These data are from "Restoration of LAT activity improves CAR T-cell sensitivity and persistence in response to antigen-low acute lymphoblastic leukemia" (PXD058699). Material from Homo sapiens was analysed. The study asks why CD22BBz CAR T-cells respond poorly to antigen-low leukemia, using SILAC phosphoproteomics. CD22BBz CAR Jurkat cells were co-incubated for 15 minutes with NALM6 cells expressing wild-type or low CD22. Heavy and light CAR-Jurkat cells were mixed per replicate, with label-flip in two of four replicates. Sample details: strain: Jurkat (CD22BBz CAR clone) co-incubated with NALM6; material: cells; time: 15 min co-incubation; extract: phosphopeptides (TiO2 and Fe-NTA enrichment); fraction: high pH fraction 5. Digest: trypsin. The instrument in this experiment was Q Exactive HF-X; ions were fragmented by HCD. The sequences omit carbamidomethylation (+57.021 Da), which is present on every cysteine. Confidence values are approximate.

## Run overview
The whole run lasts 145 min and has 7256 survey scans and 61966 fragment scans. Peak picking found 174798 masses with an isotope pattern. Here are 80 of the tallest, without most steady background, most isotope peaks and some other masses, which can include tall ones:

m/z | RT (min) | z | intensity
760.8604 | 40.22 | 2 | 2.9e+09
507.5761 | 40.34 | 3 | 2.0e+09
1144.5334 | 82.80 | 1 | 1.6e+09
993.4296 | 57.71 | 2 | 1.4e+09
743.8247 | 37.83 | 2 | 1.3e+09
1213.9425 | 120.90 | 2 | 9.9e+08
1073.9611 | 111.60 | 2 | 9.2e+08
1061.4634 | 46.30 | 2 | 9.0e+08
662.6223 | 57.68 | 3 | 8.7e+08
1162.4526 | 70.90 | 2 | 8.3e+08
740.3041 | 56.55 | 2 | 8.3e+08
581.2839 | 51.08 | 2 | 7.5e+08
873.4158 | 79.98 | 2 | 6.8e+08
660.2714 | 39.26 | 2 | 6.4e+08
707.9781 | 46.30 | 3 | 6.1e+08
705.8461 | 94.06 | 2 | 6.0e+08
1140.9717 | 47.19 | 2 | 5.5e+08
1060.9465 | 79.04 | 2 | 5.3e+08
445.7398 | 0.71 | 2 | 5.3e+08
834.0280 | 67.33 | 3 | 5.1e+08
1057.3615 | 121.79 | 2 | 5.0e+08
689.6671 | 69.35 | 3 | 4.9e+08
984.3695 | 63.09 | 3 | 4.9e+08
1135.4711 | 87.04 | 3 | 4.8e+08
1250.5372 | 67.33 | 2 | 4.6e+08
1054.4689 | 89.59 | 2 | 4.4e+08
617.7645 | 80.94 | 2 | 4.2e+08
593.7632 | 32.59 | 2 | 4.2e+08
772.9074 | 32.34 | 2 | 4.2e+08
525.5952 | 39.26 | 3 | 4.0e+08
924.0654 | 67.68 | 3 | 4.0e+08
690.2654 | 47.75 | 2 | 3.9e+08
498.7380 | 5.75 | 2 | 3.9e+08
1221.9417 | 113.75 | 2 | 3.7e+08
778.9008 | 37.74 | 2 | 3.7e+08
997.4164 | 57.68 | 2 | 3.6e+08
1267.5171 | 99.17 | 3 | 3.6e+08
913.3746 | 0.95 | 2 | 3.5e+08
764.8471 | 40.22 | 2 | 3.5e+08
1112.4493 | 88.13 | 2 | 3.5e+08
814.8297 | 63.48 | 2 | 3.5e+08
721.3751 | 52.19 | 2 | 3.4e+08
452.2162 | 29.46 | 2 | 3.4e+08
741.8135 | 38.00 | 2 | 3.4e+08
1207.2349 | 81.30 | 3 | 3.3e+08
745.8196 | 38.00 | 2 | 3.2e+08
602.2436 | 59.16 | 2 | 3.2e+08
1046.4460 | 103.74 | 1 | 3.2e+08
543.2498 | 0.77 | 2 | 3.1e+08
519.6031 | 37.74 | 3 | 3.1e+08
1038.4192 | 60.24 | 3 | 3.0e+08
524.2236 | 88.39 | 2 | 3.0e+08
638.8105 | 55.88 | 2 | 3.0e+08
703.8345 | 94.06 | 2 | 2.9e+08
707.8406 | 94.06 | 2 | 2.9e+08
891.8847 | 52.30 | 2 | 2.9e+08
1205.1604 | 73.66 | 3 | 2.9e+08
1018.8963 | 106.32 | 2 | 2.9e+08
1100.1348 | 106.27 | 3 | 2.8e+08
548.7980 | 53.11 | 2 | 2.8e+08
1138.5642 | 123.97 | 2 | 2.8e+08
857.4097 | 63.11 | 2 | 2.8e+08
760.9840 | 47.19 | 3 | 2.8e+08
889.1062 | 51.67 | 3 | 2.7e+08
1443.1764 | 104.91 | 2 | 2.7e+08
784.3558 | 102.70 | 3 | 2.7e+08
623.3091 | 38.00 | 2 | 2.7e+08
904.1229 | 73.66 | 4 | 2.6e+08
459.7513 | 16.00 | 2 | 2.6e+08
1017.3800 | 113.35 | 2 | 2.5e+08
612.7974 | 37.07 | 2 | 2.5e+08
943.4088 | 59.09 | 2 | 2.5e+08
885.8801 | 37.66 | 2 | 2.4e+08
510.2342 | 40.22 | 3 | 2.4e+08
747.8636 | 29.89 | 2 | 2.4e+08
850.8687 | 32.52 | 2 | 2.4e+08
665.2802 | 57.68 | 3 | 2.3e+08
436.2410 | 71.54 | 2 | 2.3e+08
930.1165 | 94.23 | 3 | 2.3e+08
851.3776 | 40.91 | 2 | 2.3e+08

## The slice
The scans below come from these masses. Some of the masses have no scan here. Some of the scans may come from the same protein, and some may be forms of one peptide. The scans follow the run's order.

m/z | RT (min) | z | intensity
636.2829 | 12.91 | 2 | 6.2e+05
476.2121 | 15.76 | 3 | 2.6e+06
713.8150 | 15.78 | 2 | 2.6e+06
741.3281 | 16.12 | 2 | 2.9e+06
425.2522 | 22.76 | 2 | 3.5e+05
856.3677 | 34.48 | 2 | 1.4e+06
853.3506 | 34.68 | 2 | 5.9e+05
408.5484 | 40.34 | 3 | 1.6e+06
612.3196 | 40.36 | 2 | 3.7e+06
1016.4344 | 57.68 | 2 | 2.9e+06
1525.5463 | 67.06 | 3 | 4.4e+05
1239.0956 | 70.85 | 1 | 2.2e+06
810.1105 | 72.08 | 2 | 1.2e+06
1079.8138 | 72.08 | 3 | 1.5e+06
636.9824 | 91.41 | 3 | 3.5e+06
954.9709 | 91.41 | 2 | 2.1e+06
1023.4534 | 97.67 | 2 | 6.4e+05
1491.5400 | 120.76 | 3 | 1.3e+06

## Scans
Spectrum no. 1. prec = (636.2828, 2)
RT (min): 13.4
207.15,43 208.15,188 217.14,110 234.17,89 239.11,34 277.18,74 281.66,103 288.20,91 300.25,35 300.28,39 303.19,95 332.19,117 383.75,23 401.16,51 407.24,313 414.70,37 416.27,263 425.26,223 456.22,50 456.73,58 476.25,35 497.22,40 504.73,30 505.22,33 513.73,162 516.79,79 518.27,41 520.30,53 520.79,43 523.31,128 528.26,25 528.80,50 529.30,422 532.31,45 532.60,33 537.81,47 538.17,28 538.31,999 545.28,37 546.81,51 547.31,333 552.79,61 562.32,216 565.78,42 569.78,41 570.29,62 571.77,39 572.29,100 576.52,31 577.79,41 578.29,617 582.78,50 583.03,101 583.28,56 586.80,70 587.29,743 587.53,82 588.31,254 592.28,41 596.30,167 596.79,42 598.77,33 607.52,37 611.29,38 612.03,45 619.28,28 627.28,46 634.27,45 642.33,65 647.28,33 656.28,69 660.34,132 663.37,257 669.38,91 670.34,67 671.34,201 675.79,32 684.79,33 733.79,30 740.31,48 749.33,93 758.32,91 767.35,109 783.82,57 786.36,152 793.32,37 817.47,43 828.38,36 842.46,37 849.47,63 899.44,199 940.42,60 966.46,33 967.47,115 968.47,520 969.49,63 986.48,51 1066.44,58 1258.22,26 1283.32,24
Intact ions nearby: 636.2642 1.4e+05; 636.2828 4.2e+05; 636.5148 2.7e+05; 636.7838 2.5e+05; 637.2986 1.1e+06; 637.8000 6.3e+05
Interpreted peaks:
  407.24 y3 +PER[+6.0201]
  758.32 y6 +PSS[+79.9663]
  234.17 b2 +AR[+6.0201]
  401.16 b3 +S[+79.9663]
  476.25 y4-H3PO4
  660.34 y6-H3PO4
  740.31 y6-H2O
  940.42 y8-H3PO4
  217.14 b2-NH3
  303.19 b3-H3PO4
  416.27 b4-H3PO4
  497.22 b4-NH3
  767.35 b7-H3PO4
  587.29 precursor-H3PO4^2+
  627.28 precursor-H2O^2+
What it could be:
1. AR[+6.0201]S[+79.9663]LPSS[+79.9663]PER[+6.0201] (uncertain)
Source protein: Protein phosphatase 1 regulatory subunit 3D (PPP1R3D, O95685), if the peptide is right

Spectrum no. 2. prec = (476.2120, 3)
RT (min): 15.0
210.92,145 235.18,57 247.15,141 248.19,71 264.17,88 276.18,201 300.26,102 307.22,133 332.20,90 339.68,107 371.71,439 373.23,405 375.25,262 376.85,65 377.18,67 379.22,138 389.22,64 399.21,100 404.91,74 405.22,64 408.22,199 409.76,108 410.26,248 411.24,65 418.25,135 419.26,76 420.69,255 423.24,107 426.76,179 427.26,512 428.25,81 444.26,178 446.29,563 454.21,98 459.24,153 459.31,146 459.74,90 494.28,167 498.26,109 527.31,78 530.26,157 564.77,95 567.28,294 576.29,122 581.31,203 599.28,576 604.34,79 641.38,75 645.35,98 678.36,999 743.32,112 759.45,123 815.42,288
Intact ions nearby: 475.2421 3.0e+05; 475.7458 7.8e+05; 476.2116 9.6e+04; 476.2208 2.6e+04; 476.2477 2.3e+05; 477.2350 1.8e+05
Interpreted peaks:
  423.24 y4
  494.28 y5 +A
  581.31 y6 +S
  678.36 y7 +P
  339.68 y7^2+
  815.42 y8 +H
  408.22 y8^2+
  530.26 y10^2+ +PM[+15.9949]
  399.21 y8-H2O^2+
  498.26 y10-CH4SO^2+
  564.77 y11-H3PO4^2+
What it could be:
1. ISS[+79.9663]PM[+15.9949]HPSAGGQR[+6.0201] (probable)
Source protein: Transcription elongation factor SPT5 (SUPT5H, O00267)

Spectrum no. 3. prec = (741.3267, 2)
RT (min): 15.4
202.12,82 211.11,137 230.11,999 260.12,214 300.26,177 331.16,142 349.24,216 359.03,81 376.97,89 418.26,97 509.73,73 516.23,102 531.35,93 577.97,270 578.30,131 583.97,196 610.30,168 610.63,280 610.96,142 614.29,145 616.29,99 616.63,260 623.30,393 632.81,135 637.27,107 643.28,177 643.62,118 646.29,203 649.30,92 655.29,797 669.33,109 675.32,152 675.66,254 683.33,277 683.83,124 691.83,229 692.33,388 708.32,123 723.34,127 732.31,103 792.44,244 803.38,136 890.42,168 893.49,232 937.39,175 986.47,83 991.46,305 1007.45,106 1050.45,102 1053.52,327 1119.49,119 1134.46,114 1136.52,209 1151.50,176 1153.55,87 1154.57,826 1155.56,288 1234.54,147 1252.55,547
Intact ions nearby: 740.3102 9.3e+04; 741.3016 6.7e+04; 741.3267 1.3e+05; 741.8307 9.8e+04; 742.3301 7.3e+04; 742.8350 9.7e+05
Interpreted peaks:
  349.24 y3 +PTK[+4.0251]
  516.23 y4 +S[+79.9663]
  803.38 y7 +SSL
  890.42 y8 +S
  991.46 y9 +T
  1151.50 y10 +C
  1252.55 y11 +T
  230.11 b2 +TQ
  331.16 b3 +T
  418.26 y4-H3PO4
  531.35 y5-H3PO4
  792.44 y8-H3PO4
  893.49 y9-H3PO4
  1053.52 y10-H3PO4
  1134.46 y10-NH3
  1154.57 y11-H3PO4
  1234.54 y11-H2O
  202.12 a2
  732.31 precursor-H2O^2+
What it could be:
1. TQTCTSSSLS[+79.9663]PTK[+4.0251] (secure)
Source protein: E3 ubiquitin-protein ligase TRIM8 (TRIM8, Q9BZR9)

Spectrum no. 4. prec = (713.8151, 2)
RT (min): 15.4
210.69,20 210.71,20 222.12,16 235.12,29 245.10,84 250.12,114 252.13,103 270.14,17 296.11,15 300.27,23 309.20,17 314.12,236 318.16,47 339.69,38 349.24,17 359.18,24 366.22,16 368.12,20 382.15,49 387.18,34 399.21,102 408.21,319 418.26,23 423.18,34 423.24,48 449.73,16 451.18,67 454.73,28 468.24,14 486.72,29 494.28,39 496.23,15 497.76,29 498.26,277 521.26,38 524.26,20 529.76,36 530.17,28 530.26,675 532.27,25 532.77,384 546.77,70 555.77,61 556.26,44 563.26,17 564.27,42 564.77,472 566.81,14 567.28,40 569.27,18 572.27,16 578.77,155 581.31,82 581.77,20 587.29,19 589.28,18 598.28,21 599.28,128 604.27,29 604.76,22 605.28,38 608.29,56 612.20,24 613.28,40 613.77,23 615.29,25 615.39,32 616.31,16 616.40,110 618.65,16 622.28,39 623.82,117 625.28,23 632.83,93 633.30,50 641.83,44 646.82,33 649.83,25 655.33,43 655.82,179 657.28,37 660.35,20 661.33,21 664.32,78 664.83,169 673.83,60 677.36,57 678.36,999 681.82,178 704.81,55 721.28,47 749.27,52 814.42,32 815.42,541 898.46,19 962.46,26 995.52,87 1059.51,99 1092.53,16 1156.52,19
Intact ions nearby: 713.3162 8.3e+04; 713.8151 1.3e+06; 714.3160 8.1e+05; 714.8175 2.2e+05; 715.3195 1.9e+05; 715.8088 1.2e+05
Same neutral mass as scan 2, at another charge and at about the same time. Recurring here: that scan's y4, y5, y6, y7, y7^2+, y8, y8^2+ and y10^2+.
Interpreted peaks:
  309.20 y2 +QR[+6.0201]
  366.22 y3 +G
  423.24 y4 +G
  494.28 y5 +A
  581.31 y6 +S
  678.36 y7 +P
  339.69 y7^2+
  815.42 y8 +H
  408.21 y8^2+
  962.46 y9 +M[+15.9949]
  1059.51 y10 +P
  530.26 y10^2+
  657.28 y12^2+ +SS[+79.9663]
  368.12 b3 +ISS[+79.9663]
  612.20 b5 +PM[+15.9949]
  749.27 b6 +H
  660.35 y7-H2O
  661.33 y7-NH3
  399.21 y8-H2O^2+
  898.46 y9-CH4SO
  995.52 y10-CH4SO
  498.26 y10-CH4SO^2+
  521.26 y10-H2O^2+
  564.77 y11-H3PO4^2+
  608.29 y12-H3PO4^2+
  625.28 y12-CH4SO^2+
  270.14 b3-H3PO4
  721.28 a6
  664.83 precursor-H3PO4^2+
  681.82 precursor-CH4SO^2+
  704.81 precursor-H2O^2+
  235.12 internal-HP
  245.10 internal-PM[+15.9949]
  382.15 internal-PM[+15.9949]H
What it could be:
1. ISS[+79.9663]PM[+15.9949]HPSAGGQR[+6.0201] (secure)
Source protein: Transcription elongation factor SPT5 (SUPT5H, O00267)

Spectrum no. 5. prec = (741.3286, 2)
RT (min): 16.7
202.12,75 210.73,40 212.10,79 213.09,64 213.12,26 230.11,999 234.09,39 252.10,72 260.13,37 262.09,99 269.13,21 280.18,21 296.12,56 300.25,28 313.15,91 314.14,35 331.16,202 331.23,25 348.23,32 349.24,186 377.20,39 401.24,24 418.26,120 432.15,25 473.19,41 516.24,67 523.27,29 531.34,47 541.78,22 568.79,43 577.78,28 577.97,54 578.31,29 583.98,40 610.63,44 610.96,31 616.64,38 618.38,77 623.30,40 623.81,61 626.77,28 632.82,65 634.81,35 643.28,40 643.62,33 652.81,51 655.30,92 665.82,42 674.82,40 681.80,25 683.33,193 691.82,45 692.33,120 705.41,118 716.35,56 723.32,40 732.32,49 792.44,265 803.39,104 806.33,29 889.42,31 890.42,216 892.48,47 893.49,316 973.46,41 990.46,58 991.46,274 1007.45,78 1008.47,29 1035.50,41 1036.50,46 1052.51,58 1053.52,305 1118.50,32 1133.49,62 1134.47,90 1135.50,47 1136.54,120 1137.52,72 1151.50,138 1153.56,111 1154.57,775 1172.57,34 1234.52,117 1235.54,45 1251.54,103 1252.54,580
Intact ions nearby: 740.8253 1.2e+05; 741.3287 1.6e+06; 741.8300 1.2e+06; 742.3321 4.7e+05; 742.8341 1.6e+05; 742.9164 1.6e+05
Same precursor as scan 3. The peaks in common include scan 3's b3, y3, y4, y7, y8, y9, y10 and y11.
Interpreted peaks:
  349.24 y3 +PTK[+4.0251]
  516.24 y4 +S[+79.9663]
  716.35 y6 +SL
  803.39 y7 +S
  890.42 y8 +S
  991.46 y9 +T
  1151.50 y10 +C
  1252.54 y11 +T
  626.77 y11^2+
  230.11 b2 +TQ
  331.16 b3 +T
  331.23 y3-H2O
  418.26 y4-H3PO4
  531.34 y5-H3PO4
  618.38 y6-H3PO4
  705.41 y7-H3PO4
  792.44 y8-H3PO4
  893.49 y9-H3PO4
  973.46 y9-H2O
  1053.52 y10-H3PO4
  1133.49 y10-H2O
  1134.47 y10-NH3
  1154.57 y11-H3PO4
  1234.52 y11-H2O
  577.78 y11-H3PO4^2+
  681.80 y12-H2O^2+
  212.10 b2-H2O
  213.09 b2-NH3
  313.15 b3-H2O
  314.14 b3-NH3
  473.19 b4-H2O
  202.12 a2
  732.32 precursor-H2O^2+
  234.09 internal-TC-CO
  262.09 internal-TC
What it could be:
1. TQTCTSSSLS[+79.9663]PTK[+4.0251] (secure)
Source protein: E3 ubiquitin-protein ligase TRIM8 (TRIM8, Q9BZR9)

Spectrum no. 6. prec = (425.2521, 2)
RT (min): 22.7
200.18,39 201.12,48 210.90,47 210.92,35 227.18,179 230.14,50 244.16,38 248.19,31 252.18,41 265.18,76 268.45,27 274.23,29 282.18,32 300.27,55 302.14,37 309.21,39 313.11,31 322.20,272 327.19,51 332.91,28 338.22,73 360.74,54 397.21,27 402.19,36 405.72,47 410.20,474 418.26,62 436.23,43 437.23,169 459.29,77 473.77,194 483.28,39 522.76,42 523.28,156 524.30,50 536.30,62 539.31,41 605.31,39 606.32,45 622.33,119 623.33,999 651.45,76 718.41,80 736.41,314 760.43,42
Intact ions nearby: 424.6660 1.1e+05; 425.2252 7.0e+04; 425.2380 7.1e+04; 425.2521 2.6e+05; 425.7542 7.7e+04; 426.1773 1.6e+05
Interpreted peaks:
  265.18 y2 +NK[+4.0251]
  322.20 y3 +G
  437.23 y4 +D
  536.30 y5 +V
  623.33 y6 +S
  736.41 y7 +L
  227.18 b2 +IL
  605.31 y6-H2O
  718.41 y7-H2O
  201.12 internal-LS
  302.14 internal-SVD
What it could be:
1. ILSVDGNK[+4.0251] (secure)
Source protein: Transcription elongation factor SPT5 (SUPT5H, O00267)

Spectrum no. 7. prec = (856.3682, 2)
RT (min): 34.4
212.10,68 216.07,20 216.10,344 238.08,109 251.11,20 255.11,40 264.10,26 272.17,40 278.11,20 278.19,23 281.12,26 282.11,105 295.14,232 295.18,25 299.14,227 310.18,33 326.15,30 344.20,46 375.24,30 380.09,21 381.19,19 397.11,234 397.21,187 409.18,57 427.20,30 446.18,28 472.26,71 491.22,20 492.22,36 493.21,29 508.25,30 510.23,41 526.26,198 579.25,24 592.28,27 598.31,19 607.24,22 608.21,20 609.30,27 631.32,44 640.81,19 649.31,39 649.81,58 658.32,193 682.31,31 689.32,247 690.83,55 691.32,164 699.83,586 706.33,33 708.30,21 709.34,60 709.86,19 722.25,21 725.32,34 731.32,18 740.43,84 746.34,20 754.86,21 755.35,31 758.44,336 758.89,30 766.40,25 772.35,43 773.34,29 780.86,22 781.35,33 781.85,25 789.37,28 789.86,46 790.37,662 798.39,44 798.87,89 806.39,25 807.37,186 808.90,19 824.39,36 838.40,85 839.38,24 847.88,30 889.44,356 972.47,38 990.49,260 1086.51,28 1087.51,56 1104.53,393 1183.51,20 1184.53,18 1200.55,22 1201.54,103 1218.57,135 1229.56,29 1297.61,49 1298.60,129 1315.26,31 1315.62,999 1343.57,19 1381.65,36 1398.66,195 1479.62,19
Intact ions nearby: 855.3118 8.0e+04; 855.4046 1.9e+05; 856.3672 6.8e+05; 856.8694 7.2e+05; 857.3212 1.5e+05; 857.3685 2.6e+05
Interpreted peaks:
  310.18 y2 +ER[+6.0201]
  397.21 y3 +S
  526.26 y4 +E
  689.32 y5 +Y
  790.37 y6 +T
  889.44 y7 +V
  990.49 y8 +T
  1104.53 y9 +N
  1218.57 y10 +N
  1315.62 y11 +P
  658.32 y11^2+
  216.10 b2 +SQ
  397.11 b3 +T[+79.9663]
  608.21 b5 +PN
  722.25 b6 +N
  508.25 y4-H2O
  773.34 y6-NH3
  972.47 y8-H2O
  1086.51 y9-H2O
  1087.51 y9-NH3
  1200.55 y10-H2O
  1201.54 y10-NH3
  1297.61 y11-H2O
  1298.60 y11-NH3
  649.31 y11-H2O^2+
  649.81 y11-NH3^2+
  1398.66 y12-H3PO4
  1479.62 y12-NH3
  699.83 y12-H3PO4^2+
  299.14 b3-H3PO4
  380.09 b3-NH3
  510.23 b5-H3PO4
  725.32 b7-H3PO4
  824.39 b8-H3PO4
  807.37 precursor-H3PO4^2+
  212.10 internal-PN
  326.15 internal-PNN
  427.20 internal-PNNT
What it could be:
1. SQT[+79.9663]PNNTVTYESER[+6.0201] (secure)
Source protein: E3 ubiquitin-protein ligase RLIM (RLIM, Q9NVW2)

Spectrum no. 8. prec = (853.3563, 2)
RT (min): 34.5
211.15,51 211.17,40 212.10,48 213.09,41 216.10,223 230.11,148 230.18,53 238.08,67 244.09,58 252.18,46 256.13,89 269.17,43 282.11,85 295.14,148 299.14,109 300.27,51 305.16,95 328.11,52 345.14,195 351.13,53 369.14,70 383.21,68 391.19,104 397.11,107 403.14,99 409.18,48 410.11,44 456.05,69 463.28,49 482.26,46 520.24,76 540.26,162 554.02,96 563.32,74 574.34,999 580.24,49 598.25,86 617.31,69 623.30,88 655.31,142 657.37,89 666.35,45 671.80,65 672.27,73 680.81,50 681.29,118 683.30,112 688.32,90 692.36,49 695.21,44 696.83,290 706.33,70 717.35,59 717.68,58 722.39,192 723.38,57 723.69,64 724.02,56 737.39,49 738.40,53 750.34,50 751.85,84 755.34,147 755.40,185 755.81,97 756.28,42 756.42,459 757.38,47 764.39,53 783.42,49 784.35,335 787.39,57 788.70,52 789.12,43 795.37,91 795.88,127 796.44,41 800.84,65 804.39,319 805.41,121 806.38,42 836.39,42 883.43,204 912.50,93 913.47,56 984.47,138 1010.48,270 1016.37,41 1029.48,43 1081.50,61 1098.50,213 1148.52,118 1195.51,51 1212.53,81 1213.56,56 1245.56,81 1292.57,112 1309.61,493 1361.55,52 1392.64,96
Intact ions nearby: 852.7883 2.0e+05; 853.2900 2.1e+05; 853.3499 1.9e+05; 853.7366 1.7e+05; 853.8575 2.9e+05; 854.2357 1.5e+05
Compared with scan 7, this peptide measures about 6.02 Da lighter. Recurring here: that scan's b2 and b3. Shifted by that mass: that scan's y3 to 391.19, y4 to 520.24, y5 to 683.30, y6 to 784.35, y7 to 883.43.
Interpreted peaks:
  391.19 y3 +SER
  520.24 y4 +E
  683.30 y5 +Y
  784.35 y6 +T
  883.43 y7 +V
  984.47 y8 +T
  1098.50 y9 +N
  1212.53 y10 +N
  1309.61 y11 +P
  655.31 y11^2+
  216.10 b2 +SQ
  397.11 b3 +T[+79.9663]
  1081.50 y9-NH3
  1195.51 y10-NH3
  1292.57 y11-NH3
  1392.64 y12-H3PO4
  696.83 y12-H3PO4^2+
  800.84 y13-H2O^2+
  299.14 b3-H3PO4
What it could be:
1. SQT[+79.9663]PNNTVTYESER (secure)
Source protein: E3 ubiquitin-protein ligase RLIM (RLIM, Q9NVW2)

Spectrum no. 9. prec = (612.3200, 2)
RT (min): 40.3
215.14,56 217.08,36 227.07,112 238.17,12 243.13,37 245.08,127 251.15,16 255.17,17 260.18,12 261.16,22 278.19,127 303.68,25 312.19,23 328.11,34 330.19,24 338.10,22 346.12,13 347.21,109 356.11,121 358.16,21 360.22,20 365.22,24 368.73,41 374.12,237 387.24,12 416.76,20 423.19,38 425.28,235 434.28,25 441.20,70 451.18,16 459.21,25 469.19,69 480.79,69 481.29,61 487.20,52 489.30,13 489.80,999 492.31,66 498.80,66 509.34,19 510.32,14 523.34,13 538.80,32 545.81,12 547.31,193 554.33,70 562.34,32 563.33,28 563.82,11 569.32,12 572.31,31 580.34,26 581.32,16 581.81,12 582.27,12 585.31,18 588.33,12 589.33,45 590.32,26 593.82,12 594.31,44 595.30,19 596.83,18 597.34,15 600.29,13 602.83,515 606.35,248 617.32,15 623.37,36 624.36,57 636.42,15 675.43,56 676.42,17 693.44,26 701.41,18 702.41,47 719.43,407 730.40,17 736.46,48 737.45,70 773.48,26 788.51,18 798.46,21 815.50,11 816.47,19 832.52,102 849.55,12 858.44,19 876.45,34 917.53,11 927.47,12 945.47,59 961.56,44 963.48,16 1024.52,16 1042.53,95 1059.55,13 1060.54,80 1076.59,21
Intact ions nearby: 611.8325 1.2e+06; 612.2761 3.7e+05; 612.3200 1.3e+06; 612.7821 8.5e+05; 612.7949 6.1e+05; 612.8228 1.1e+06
Interpreted peaks: -
What it could be: unidentified

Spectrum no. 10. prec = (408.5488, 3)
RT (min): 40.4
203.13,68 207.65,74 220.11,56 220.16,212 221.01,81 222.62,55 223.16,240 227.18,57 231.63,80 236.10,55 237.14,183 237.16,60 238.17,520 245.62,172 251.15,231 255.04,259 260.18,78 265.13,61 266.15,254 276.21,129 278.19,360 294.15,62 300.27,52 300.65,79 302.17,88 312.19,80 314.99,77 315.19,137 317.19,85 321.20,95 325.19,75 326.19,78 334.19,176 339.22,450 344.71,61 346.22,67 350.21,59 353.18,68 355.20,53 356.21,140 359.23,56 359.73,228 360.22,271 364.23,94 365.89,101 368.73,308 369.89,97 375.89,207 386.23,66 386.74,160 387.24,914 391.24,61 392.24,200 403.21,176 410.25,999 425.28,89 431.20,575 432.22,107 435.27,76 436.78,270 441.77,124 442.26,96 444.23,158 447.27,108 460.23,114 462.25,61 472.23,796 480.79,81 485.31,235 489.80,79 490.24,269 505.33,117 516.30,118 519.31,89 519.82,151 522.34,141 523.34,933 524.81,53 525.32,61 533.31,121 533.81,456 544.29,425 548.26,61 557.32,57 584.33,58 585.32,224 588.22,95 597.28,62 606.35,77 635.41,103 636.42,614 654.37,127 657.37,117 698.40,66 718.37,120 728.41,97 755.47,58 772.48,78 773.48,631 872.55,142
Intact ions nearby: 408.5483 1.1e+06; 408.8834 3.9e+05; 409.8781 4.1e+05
Interpreted peaks:
  238.17 y2 +SK[+4.0251]
  339.22 y3 +T
  410.25 y4 +A
  523.34 y5 +I
  636.42 y6 +I
  773.48 y7 +H
  387.24 y7^2+
  872.55 y8 +V
  436.78 y8^2+
  485.31 y9^2+ +P
  255.04 b2 +SS[+79.9663]
  588.22 b5 +PVH
  220.16 y2-H2O
  321.20 y3-H2O
  392.24 y4-H2O
  505.33 y5-H2O
  755.47 y7-H2O
  519.82 y10-H3PO4^2+
  353.18 b4-H3PO4
  490.24 b5-H3PO4
  245.62 b5-H3PO4^2+
  302.17 b6-H3PO4^2+
  375.89 precursor-H3PO4^3+
  223.16 internal-HI-CO
  227.18 internal-II
  237.14 internal-VH
  251.15 internal-HI
  334.19 internal-PVH
  364.23 internal-HII
  435.27 internal-HIIA
  447.27 internal-PVHI
What it could be:
1. SS[+79.9663]PVHIIATSK[+4.0251] (probable)
2. S[+79.9663]SPVHIIATSK[+4.0251] (outside chance)
Source protein: HMG box-containing protein 1 (HBP1, O60381)

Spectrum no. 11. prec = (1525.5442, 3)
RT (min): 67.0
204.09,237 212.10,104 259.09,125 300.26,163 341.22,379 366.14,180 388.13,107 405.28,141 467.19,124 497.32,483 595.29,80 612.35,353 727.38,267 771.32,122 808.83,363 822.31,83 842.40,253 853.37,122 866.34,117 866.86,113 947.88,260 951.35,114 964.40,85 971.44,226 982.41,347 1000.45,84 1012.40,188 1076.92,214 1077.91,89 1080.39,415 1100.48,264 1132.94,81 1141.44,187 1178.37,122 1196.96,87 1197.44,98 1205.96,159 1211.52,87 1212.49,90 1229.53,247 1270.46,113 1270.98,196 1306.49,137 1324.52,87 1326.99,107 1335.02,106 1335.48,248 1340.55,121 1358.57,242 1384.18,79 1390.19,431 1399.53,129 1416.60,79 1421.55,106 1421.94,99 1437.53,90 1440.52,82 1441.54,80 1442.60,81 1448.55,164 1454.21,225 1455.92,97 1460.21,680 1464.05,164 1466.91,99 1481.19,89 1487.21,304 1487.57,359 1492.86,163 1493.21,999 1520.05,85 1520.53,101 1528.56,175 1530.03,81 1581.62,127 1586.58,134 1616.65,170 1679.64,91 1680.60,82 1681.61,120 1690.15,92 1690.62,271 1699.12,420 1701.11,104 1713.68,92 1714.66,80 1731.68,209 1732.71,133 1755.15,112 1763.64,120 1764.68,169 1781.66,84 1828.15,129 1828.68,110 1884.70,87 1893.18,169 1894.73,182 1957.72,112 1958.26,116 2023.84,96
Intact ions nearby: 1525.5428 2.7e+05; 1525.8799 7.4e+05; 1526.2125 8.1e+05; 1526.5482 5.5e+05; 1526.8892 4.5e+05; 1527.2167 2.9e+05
Interpreted peaks:
  341.22 y3 +PPK
  497.32 y4 +R
  612.35 y5 +D
  727.38 y6 +D
  842.40 y7 +D
  971.44 y8 +E
  1100.48 y9 +E
  1229.53 y10 +E
  1358.57 y11 +E
  1616.65 y13 +EE
  808.83 y13^2+
  1731.68 y14 +D
  866.34 y14^2+
  1894.73 y15 +Y
  947.88 y15^2+
  1012.40 y16^2+ +E
  1076.92 y17^2+ +E
  1141.44 y18^2+ +E
  1205.96 y19^2+ +E
  1270.46 y20^2+ +E
  1335.02 y21^2+ +E
  1399.53 y22^2+ +E
  1464.05 y23^2+ +E
  1528.56 y24^2+ +E
  1699.12 y27^2+ +PED
  1763.64 y28^2+ +E
  1828.15 y29^2+ +E
  1178.37 b10
  1211.52 y10-H2O
  1212.49 y10-NH3
  1340.55 y11-H2O
  1713.68 y14-H2O
  1714.66 y14-NH3
  1132.94 y18-NH3^2+
  1196.96 y19-H2O^2+
  1197.44 y19-NH3^2+
  1520.05 y24-NH3^2+
  1690.15 y27-H2O^2+
  1690.62 y27-NH3^2+
  1755.15 y28-NH3^2+
  212.10 b3-H3PO4
  822.31 b8-H3PO4
  951.35 b9-H3PO4
  1080.39 b10-H3PO4
  1306.49 b12-H3PO4
  1492.86 precursor-H3PO4^3+
  259.09 internal-EE
  388.13 internal-EEE
What it could be:
1. S[+79.9663]AAGS[+79.9663]EKEEEPEDEEEEEEEEEYDEEEEEEDDDRPPK (secure)
Source protein: Transcription elongation factor SPT5 (SUPT5H, O00267)

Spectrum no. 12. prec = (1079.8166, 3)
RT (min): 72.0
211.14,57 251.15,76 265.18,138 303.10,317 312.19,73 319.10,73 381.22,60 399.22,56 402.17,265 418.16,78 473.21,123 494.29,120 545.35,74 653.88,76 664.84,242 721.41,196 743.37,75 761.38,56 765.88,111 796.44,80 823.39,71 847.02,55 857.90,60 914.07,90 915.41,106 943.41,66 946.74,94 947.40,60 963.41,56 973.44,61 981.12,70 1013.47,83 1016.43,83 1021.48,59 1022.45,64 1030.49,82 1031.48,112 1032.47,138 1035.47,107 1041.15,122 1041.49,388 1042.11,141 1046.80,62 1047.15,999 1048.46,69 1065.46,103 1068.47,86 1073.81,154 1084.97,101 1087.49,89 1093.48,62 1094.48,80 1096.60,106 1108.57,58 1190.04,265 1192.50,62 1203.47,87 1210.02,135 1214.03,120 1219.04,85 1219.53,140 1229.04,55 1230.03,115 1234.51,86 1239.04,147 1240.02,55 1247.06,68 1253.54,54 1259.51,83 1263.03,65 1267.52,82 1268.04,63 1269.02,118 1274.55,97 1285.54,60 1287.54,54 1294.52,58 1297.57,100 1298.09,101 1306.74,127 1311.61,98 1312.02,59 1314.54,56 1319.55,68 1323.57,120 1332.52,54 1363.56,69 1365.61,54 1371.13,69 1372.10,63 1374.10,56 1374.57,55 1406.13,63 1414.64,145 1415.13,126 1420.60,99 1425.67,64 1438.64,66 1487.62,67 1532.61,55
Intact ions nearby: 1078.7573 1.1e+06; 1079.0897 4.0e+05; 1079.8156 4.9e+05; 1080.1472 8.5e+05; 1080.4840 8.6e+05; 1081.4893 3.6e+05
Interpreted peaks:
  265.18 y2 +NK[+4.0251]
  494.29 y4 +TQ
  721.41 y7 +GAV
  664.84 y12^2+
  765.88 y14^2+ +SD
  823.39 y15^2+ +D
  1239.04 y22^2+
  312.19 b3 +TPL
  399.22 b4 +S
  761.38 b7 +FTN
  1108.57 b10 +PLH
  1425.67 b13 +SDD
  1287.54 b23^2+
  857.90 y16-H3PO4^2+
  915.41 y17-H3PO4^2+
  1016.43 y19-H3PO4^2+
  1084.97 y20-H3PO4^2+
  1190.04 y22-H3PO4^2+
  1230.03 y22-H2O^2+
  1247.06 y23-H3PO4^2+
  1297.57 y24-H3PO4^2+
  1371.13 y25-H3PO4^2+
  1414.64 y26-H3PO4^2+
  381.22 b4-H2O
  743.37 b7-H2O
  1192.50 b21-H2O^2+
  1210.02 b22-H3PO4^2+
  1314.54 b24-NH3^2+
  1323.57 b25-H3PO4^2+
  1363.56 b25-H2O^2+
  1374.10 b26-H3PO4^2+
  1047.15 precursor-H3PO4^3+
  1073.81 precursor-H2O^3+
  211.14 internal-PL
  251.15 internal-LH
What it could be:
1. TPLSFTNPLHSDDS[+79.9663]DSDER[+6.0201]NSDGAVTQNK[+4.0251] (probable)
Source protein: Tyrosine-protein phosphatase non-receptor type 12 (PTPN12, Q05209)

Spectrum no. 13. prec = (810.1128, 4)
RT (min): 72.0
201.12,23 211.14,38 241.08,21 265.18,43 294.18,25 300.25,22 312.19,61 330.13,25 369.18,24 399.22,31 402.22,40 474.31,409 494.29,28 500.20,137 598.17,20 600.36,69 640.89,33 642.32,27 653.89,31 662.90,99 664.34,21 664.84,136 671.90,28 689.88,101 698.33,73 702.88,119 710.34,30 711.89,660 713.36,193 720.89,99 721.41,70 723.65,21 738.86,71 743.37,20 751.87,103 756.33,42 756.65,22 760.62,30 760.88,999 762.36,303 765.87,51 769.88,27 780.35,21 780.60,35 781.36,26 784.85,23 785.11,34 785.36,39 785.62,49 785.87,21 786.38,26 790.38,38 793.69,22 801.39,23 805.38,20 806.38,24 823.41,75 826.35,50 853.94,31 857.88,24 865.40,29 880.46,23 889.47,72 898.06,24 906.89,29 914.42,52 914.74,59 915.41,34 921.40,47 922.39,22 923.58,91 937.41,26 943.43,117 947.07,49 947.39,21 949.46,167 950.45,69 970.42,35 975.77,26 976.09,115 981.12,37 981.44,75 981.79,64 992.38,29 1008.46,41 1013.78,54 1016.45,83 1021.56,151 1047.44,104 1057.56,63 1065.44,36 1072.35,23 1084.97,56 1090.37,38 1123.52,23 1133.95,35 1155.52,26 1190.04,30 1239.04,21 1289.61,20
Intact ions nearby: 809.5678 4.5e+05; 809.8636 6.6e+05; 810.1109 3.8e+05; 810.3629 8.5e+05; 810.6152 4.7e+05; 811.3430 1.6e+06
Same neutral mass as scan 12, in a different charge state and at about the same time. Recurring here: that scan's b3, b4, y2, y4, y7, y12^2+, y14^2+ and y22^2+.
Interpreted peaks:
  265.18 y2 +NK[+4.0251]
  494.29 y4 +TQ
  721.41 y7 +GAV
  664.84 y12^2+
  765.87 y14^2+ +SD
  906.89 y16^2+ +S[+79.9663]D
  1065.44 y19^2+ +SDD
  1133.95 y20^2+ +H
  1239.04 y22^2+ +PL
  826.35 y22^3+
  898.06 y24^3+ +TN
  947.07 y25^3+ +F
  976.09 y26^3+ +S
  1013.78 y27^3+ +L
  784.85 y28^4+ +P
  312.19 b3 +TPL
  399.22 b4 +S
  713.36 y13-H2O^2+
  857.88 y16-H3PO4^2+
  915.41 y17-H3PO4^2+
  1016.45 y19-H3PO4^2+
  1084.97 y20-H3PO4^2+
  1190.04 y22-H3PO4^2+
  294.18 b3-H2O
  743.37 b7-H2O
  785.62 precursor-H3PO4^4+
  785.11 y28^4+ iso1
  785.36 y28^4+ iso2
  785.87 precursor-H3PO4^4+ iso1
What it could be:
1. TPLSFTNPLHSDDS[+79.9663]DSDER[+6.0201]NSDGAVTQNK[+4.0251] (probable)
2. TPLSFTNPLHSDDSDS[+79.9663]DER[+6.0201]NSDGAVTQNK[+4.0251] (outside chance)
Source protein: Tyrosine-protein phosphatase non-receptor type 12 (PTPN12, Q05209)

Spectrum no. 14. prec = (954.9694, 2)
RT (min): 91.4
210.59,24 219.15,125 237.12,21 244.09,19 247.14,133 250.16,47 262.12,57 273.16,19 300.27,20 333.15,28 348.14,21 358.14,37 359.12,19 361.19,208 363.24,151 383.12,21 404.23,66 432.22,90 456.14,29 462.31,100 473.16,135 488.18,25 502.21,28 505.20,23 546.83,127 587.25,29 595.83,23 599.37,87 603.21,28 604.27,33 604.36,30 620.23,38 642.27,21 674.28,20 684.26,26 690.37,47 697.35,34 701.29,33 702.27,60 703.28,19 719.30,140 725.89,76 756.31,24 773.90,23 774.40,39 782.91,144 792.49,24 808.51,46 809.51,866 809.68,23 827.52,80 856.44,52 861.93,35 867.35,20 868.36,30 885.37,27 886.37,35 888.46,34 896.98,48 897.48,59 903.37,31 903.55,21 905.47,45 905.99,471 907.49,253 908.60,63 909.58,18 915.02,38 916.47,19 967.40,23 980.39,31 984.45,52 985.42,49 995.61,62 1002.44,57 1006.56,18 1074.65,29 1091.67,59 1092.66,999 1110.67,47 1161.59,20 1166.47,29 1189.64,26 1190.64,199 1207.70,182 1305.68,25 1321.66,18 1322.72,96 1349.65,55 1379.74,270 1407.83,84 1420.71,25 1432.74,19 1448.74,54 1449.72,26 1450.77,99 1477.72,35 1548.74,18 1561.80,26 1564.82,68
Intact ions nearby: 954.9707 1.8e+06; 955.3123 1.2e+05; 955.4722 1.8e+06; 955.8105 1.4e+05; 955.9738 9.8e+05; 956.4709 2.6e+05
Interpreted peaks:
  348.14 y2 +S[+79.9663]R[+6.0201]
  697.35 y5 +HVL
  907.49 y7 +PL
  1006.56 y8 +V
  1190.64 y10 +PS
  595.83 y10^2+
  1305.68 y11 +D
  1420.71 y12 +D
  1477.72 y13 +G
  1548.74 y14 +A
  247.14 b2 +VF
  361.19 b3 +N
  432.22 b4 +A
  604.27 b6 +GD
  719.30 b7 +D
  903.37 b9 +PS
  1002.44 b10 +V
  1349.65 b13 +PLH
  1448.74 b14 +V
  1561.80 b15 +L
  250.16 y2-H3PO4
  363.24 y3-H3PO4
  462.31 y4-H3PO4
  599.37 y5-H3PO4
  809.51 y7-H3PO4
  995.61 y9-H3PO4
  1092.66 y10-H3PO4
  546.83 y10-H3PO4^2+
  1207.70 y11-H3PO4
  604.36 y11-H3PO4^2+
  1322.72 y12-H3PO4
  1379.74 y13-H3PO4
  690.37 y13-H3PO4^2+
  1450.77 y14-H3PO4
  725.89 y14-H3PO4^2+
  1564.82 y15-H3PO4
  782.91 y15-H3PO4^2+
  856.44 y16-H3PO4^2+
  587.25 b6-NH3
  701.29 b7-H2O
  702.27 b7-NH3
  885.37 b9-H2O
  886.37 b9-NH3
  984.45 b10-H2O
  985.42 b10-NH3
  219.15 a2
  404.23 a4
  1321.66 a13
  905.99 precursor-H3PO4^2+
  244.09 internal-AGD
  262.12 internal-FN
  333.15 internal-FNA
  358.14 internal-NAGD
  359.12 internal-AGDD
What it could be:
1. VFNAGDDPSVPLHVLS[+79.9663]R[+6.0201] (secure)
Source protein: Protein phosphatase 1 regulatory subunit 3D (PPP1R3D, O95685)

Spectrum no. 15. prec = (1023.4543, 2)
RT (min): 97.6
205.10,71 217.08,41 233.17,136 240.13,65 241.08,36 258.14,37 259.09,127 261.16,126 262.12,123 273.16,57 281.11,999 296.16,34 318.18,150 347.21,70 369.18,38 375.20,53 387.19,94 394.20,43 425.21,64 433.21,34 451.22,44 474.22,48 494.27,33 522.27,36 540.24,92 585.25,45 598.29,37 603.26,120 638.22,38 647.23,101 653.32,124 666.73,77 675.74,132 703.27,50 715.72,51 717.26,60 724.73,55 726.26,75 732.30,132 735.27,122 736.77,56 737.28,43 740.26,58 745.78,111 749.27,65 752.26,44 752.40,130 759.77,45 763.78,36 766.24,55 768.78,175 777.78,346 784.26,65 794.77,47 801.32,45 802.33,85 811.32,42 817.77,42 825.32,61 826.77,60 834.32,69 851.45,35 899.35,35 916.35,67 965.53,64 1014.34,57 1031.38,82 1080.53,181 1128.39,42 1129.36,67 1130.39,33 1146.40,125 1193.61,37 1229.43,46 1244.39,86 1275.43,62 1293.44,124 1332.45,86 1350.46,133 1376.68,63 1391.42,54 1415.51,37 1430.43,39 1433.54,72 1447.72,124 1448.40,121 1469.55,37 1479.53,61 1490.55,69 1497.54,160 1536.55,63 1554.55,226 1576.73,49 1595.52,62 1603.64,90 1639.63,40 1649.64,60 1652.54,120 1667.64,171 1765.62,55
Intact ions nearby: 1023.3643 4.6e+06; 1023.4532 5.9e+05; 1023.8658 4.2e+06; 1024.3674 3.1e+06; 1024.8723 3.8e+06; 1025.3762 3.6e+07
Interpreted peaks:
  296.16 y2 +DR[+6.0201]
  425.21 y3 +E
  540.24 y4 +D
  653.32 y5 +L
  752.40 y6 +V
  851.45 y7 +V
  1080.53 y9 +DN
  1193.61 y10 +I
  259.09 b2 +EE
  1376.68 y12-H3PO4
  1447.72 y13-H3PO4
  241.08 b2-H2O
What it could be:
1. EEIEAS[+79.9663]NIDNVVLDEDR[+6.0201] (probable)
Source protein: Transcription elongation factor SPT5 (SUPT5H, O00267)

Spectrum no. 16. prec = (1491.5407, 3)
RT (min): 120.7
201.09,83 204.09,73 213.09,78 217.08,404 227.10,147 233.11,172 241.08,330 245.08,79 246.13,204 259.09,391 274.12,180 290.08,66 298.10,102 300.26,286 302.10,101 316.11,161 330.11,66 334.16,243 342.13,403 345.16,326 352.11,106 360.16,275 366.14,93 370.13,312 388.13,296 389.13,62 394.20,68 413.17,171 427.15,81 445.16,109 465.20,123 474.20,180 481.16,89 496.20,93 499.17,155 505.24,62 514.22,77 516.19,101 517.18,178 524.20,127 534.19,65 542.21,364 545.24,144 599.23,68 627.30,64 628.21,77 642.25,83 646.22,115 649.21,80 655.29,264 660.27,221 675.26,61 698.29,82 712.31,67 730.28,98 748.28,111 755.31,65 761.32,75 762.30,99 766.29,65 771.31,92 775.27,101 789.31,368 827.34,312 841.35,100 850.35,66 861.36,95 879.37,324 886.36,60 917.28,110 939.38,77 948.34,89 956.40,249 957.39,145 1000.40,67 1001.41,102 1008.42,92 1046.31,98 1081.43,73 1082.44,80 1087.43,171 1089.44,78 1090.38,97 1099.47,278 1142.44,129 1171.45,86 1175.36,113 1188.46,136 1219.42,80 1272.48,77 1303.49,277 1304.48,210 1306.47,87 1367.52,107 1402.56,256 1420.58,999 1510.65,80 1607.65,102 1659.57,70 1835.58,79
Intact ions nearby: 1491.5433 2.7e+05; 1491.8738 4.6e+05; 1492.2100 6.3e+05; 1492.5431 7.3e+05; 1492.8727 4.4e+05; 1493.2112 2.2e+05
Interpreted peaks:
  233.11 y2 +DV
  334.16 y3 +T
  465.20 y4 +M
  766.29 y7 +GDE
  879.37 y8 +L
  1008.42 y9 +E
  1420.58 y13
  274.12 b2 +CL
  345.16 b3 +A
  474.20 b4 +E
  545.24 b5 +A
  660.27 b6 +D
  789.31 b7 +E
  886.36 b8 +P
  1000.40 b9 +N
  1099.47 b10 +V
  748.28 y7-H2O
  861.36 y8-H2O
  1402.56 y13-H2O
  642.25 b6-H2O
  771.31 b7-H2O
  1082.44 b10-NH3
  246.13 a2
  761.32 a7
  298.10 internal-EAD-H2O
  302.10 internal-GDE
  316.11 internal-EAD
  342.13 internal-DEP
  370.13 internal-EEE-H2O
  388.13 internal-EEE
  413.17 internal-ADEP
  517.18 internal-EEEE
  542.21 internal-PEDAE
  655.29 internal-PEDAEL
What it could be:
1. CLAEADEPNVT[+79.9663]S[+79.9663]EEEEEEEEEEEGEPEDAELGDEMTDV (probable)
Source protein: Protein-lysine N-trimethyltransferase SMYD5 (SMYD5, Q6GMV2)

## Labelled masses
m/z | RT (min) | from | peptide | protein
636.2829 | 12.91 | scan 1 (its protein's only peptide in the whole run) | AR[+6.0201]S[+79.9663]LPSS[+79.9663]PER[+6.0201] (uncertain) | PPP1R3D, if the peptide is right (rests on one peptide)
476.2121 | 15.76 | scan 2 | ISS[+79.9663]PM[+15.9949]HPSAGGQR[+6.0201] | SUPT5H
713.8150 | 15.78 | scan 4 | ISS[+79.9663]PM[+15.9949]HPSAGGQR[+6.0201] | SUPT5H
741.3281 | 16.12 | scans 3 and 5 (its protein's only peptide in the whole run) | TQTCTSSSLS[+79.9663]PTK[+4.0251] | TRIM8 (rests on one peptide)
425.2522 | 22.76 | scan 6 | ILSVDGNK[+4.0251] | SUPT5H
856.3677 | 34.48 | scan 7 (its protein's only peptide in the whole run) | SQT[+79.9663]PNNTVTYESER[+6.0201] | RLIM (rests on one peptide)
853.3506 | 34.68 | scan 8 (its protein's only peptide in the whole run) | SQT[+79.9663]PNNTVTYESER | RLIM (rests on one peptide)
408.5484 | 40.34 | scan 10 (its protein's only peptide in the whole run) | SS[+79.9663]PVHIIATSK[+4.0251] (site uncertain) | HBP1 (rests on one peptide)
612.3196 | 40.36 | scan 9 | no label | -
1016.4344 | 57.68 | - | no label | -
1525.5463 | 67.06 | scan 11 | S[+79.9663]AAGS[+79.9663]EKEEEPEDEEEEEEEEEYDEEEEEEDDDRPPK | SUPT5H
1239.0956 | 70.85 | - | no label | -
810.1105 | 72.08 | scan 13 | TPLSFTNPLHSDDS[+79.9663]DSDER[+6.0201]NSDGAVTQNK[+4.0251] (site uncertain) | PTPN12
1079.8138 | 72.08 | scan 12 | TPLSFTNPLHSDDS[+79.9663]DSDER[+6.0201]NSDGAVTQNK[+4.0251] | PTPN12
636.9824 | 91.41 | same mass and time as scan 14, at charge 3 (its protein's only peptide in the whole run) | VFNAGDDPSVPLHVLS[+79.9663]R[+6.0201] | PPP1R3D (rests on one peptide)
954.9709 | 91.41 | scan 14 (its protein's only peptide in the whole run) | VFNAGDDPSVPLHVLS[+79.9663]R[+6.0201] | PPP1R3D (rests on one peptide)
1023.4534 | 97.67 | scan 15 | EEIEAS[+79.9663]NIDNVVLDEDR[+6.0201] | SUPT5H
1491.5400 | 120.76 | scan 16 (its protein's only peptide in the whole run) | CLAEADEPNVT[+79.9663]S[+79.9663]EEEEEEEEEEEGEPEDAELGDEMTDV | SMYD5 (rests on one peptide)

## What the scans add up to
- Scans 2, 4, 6, 11 and 15: 4 peptides of Transcription elongation factor SPT5 (SUPT5H, O00267). These scans cover residues 32-68, 103-119, 440-447 and 669-681 of its 1087 residues.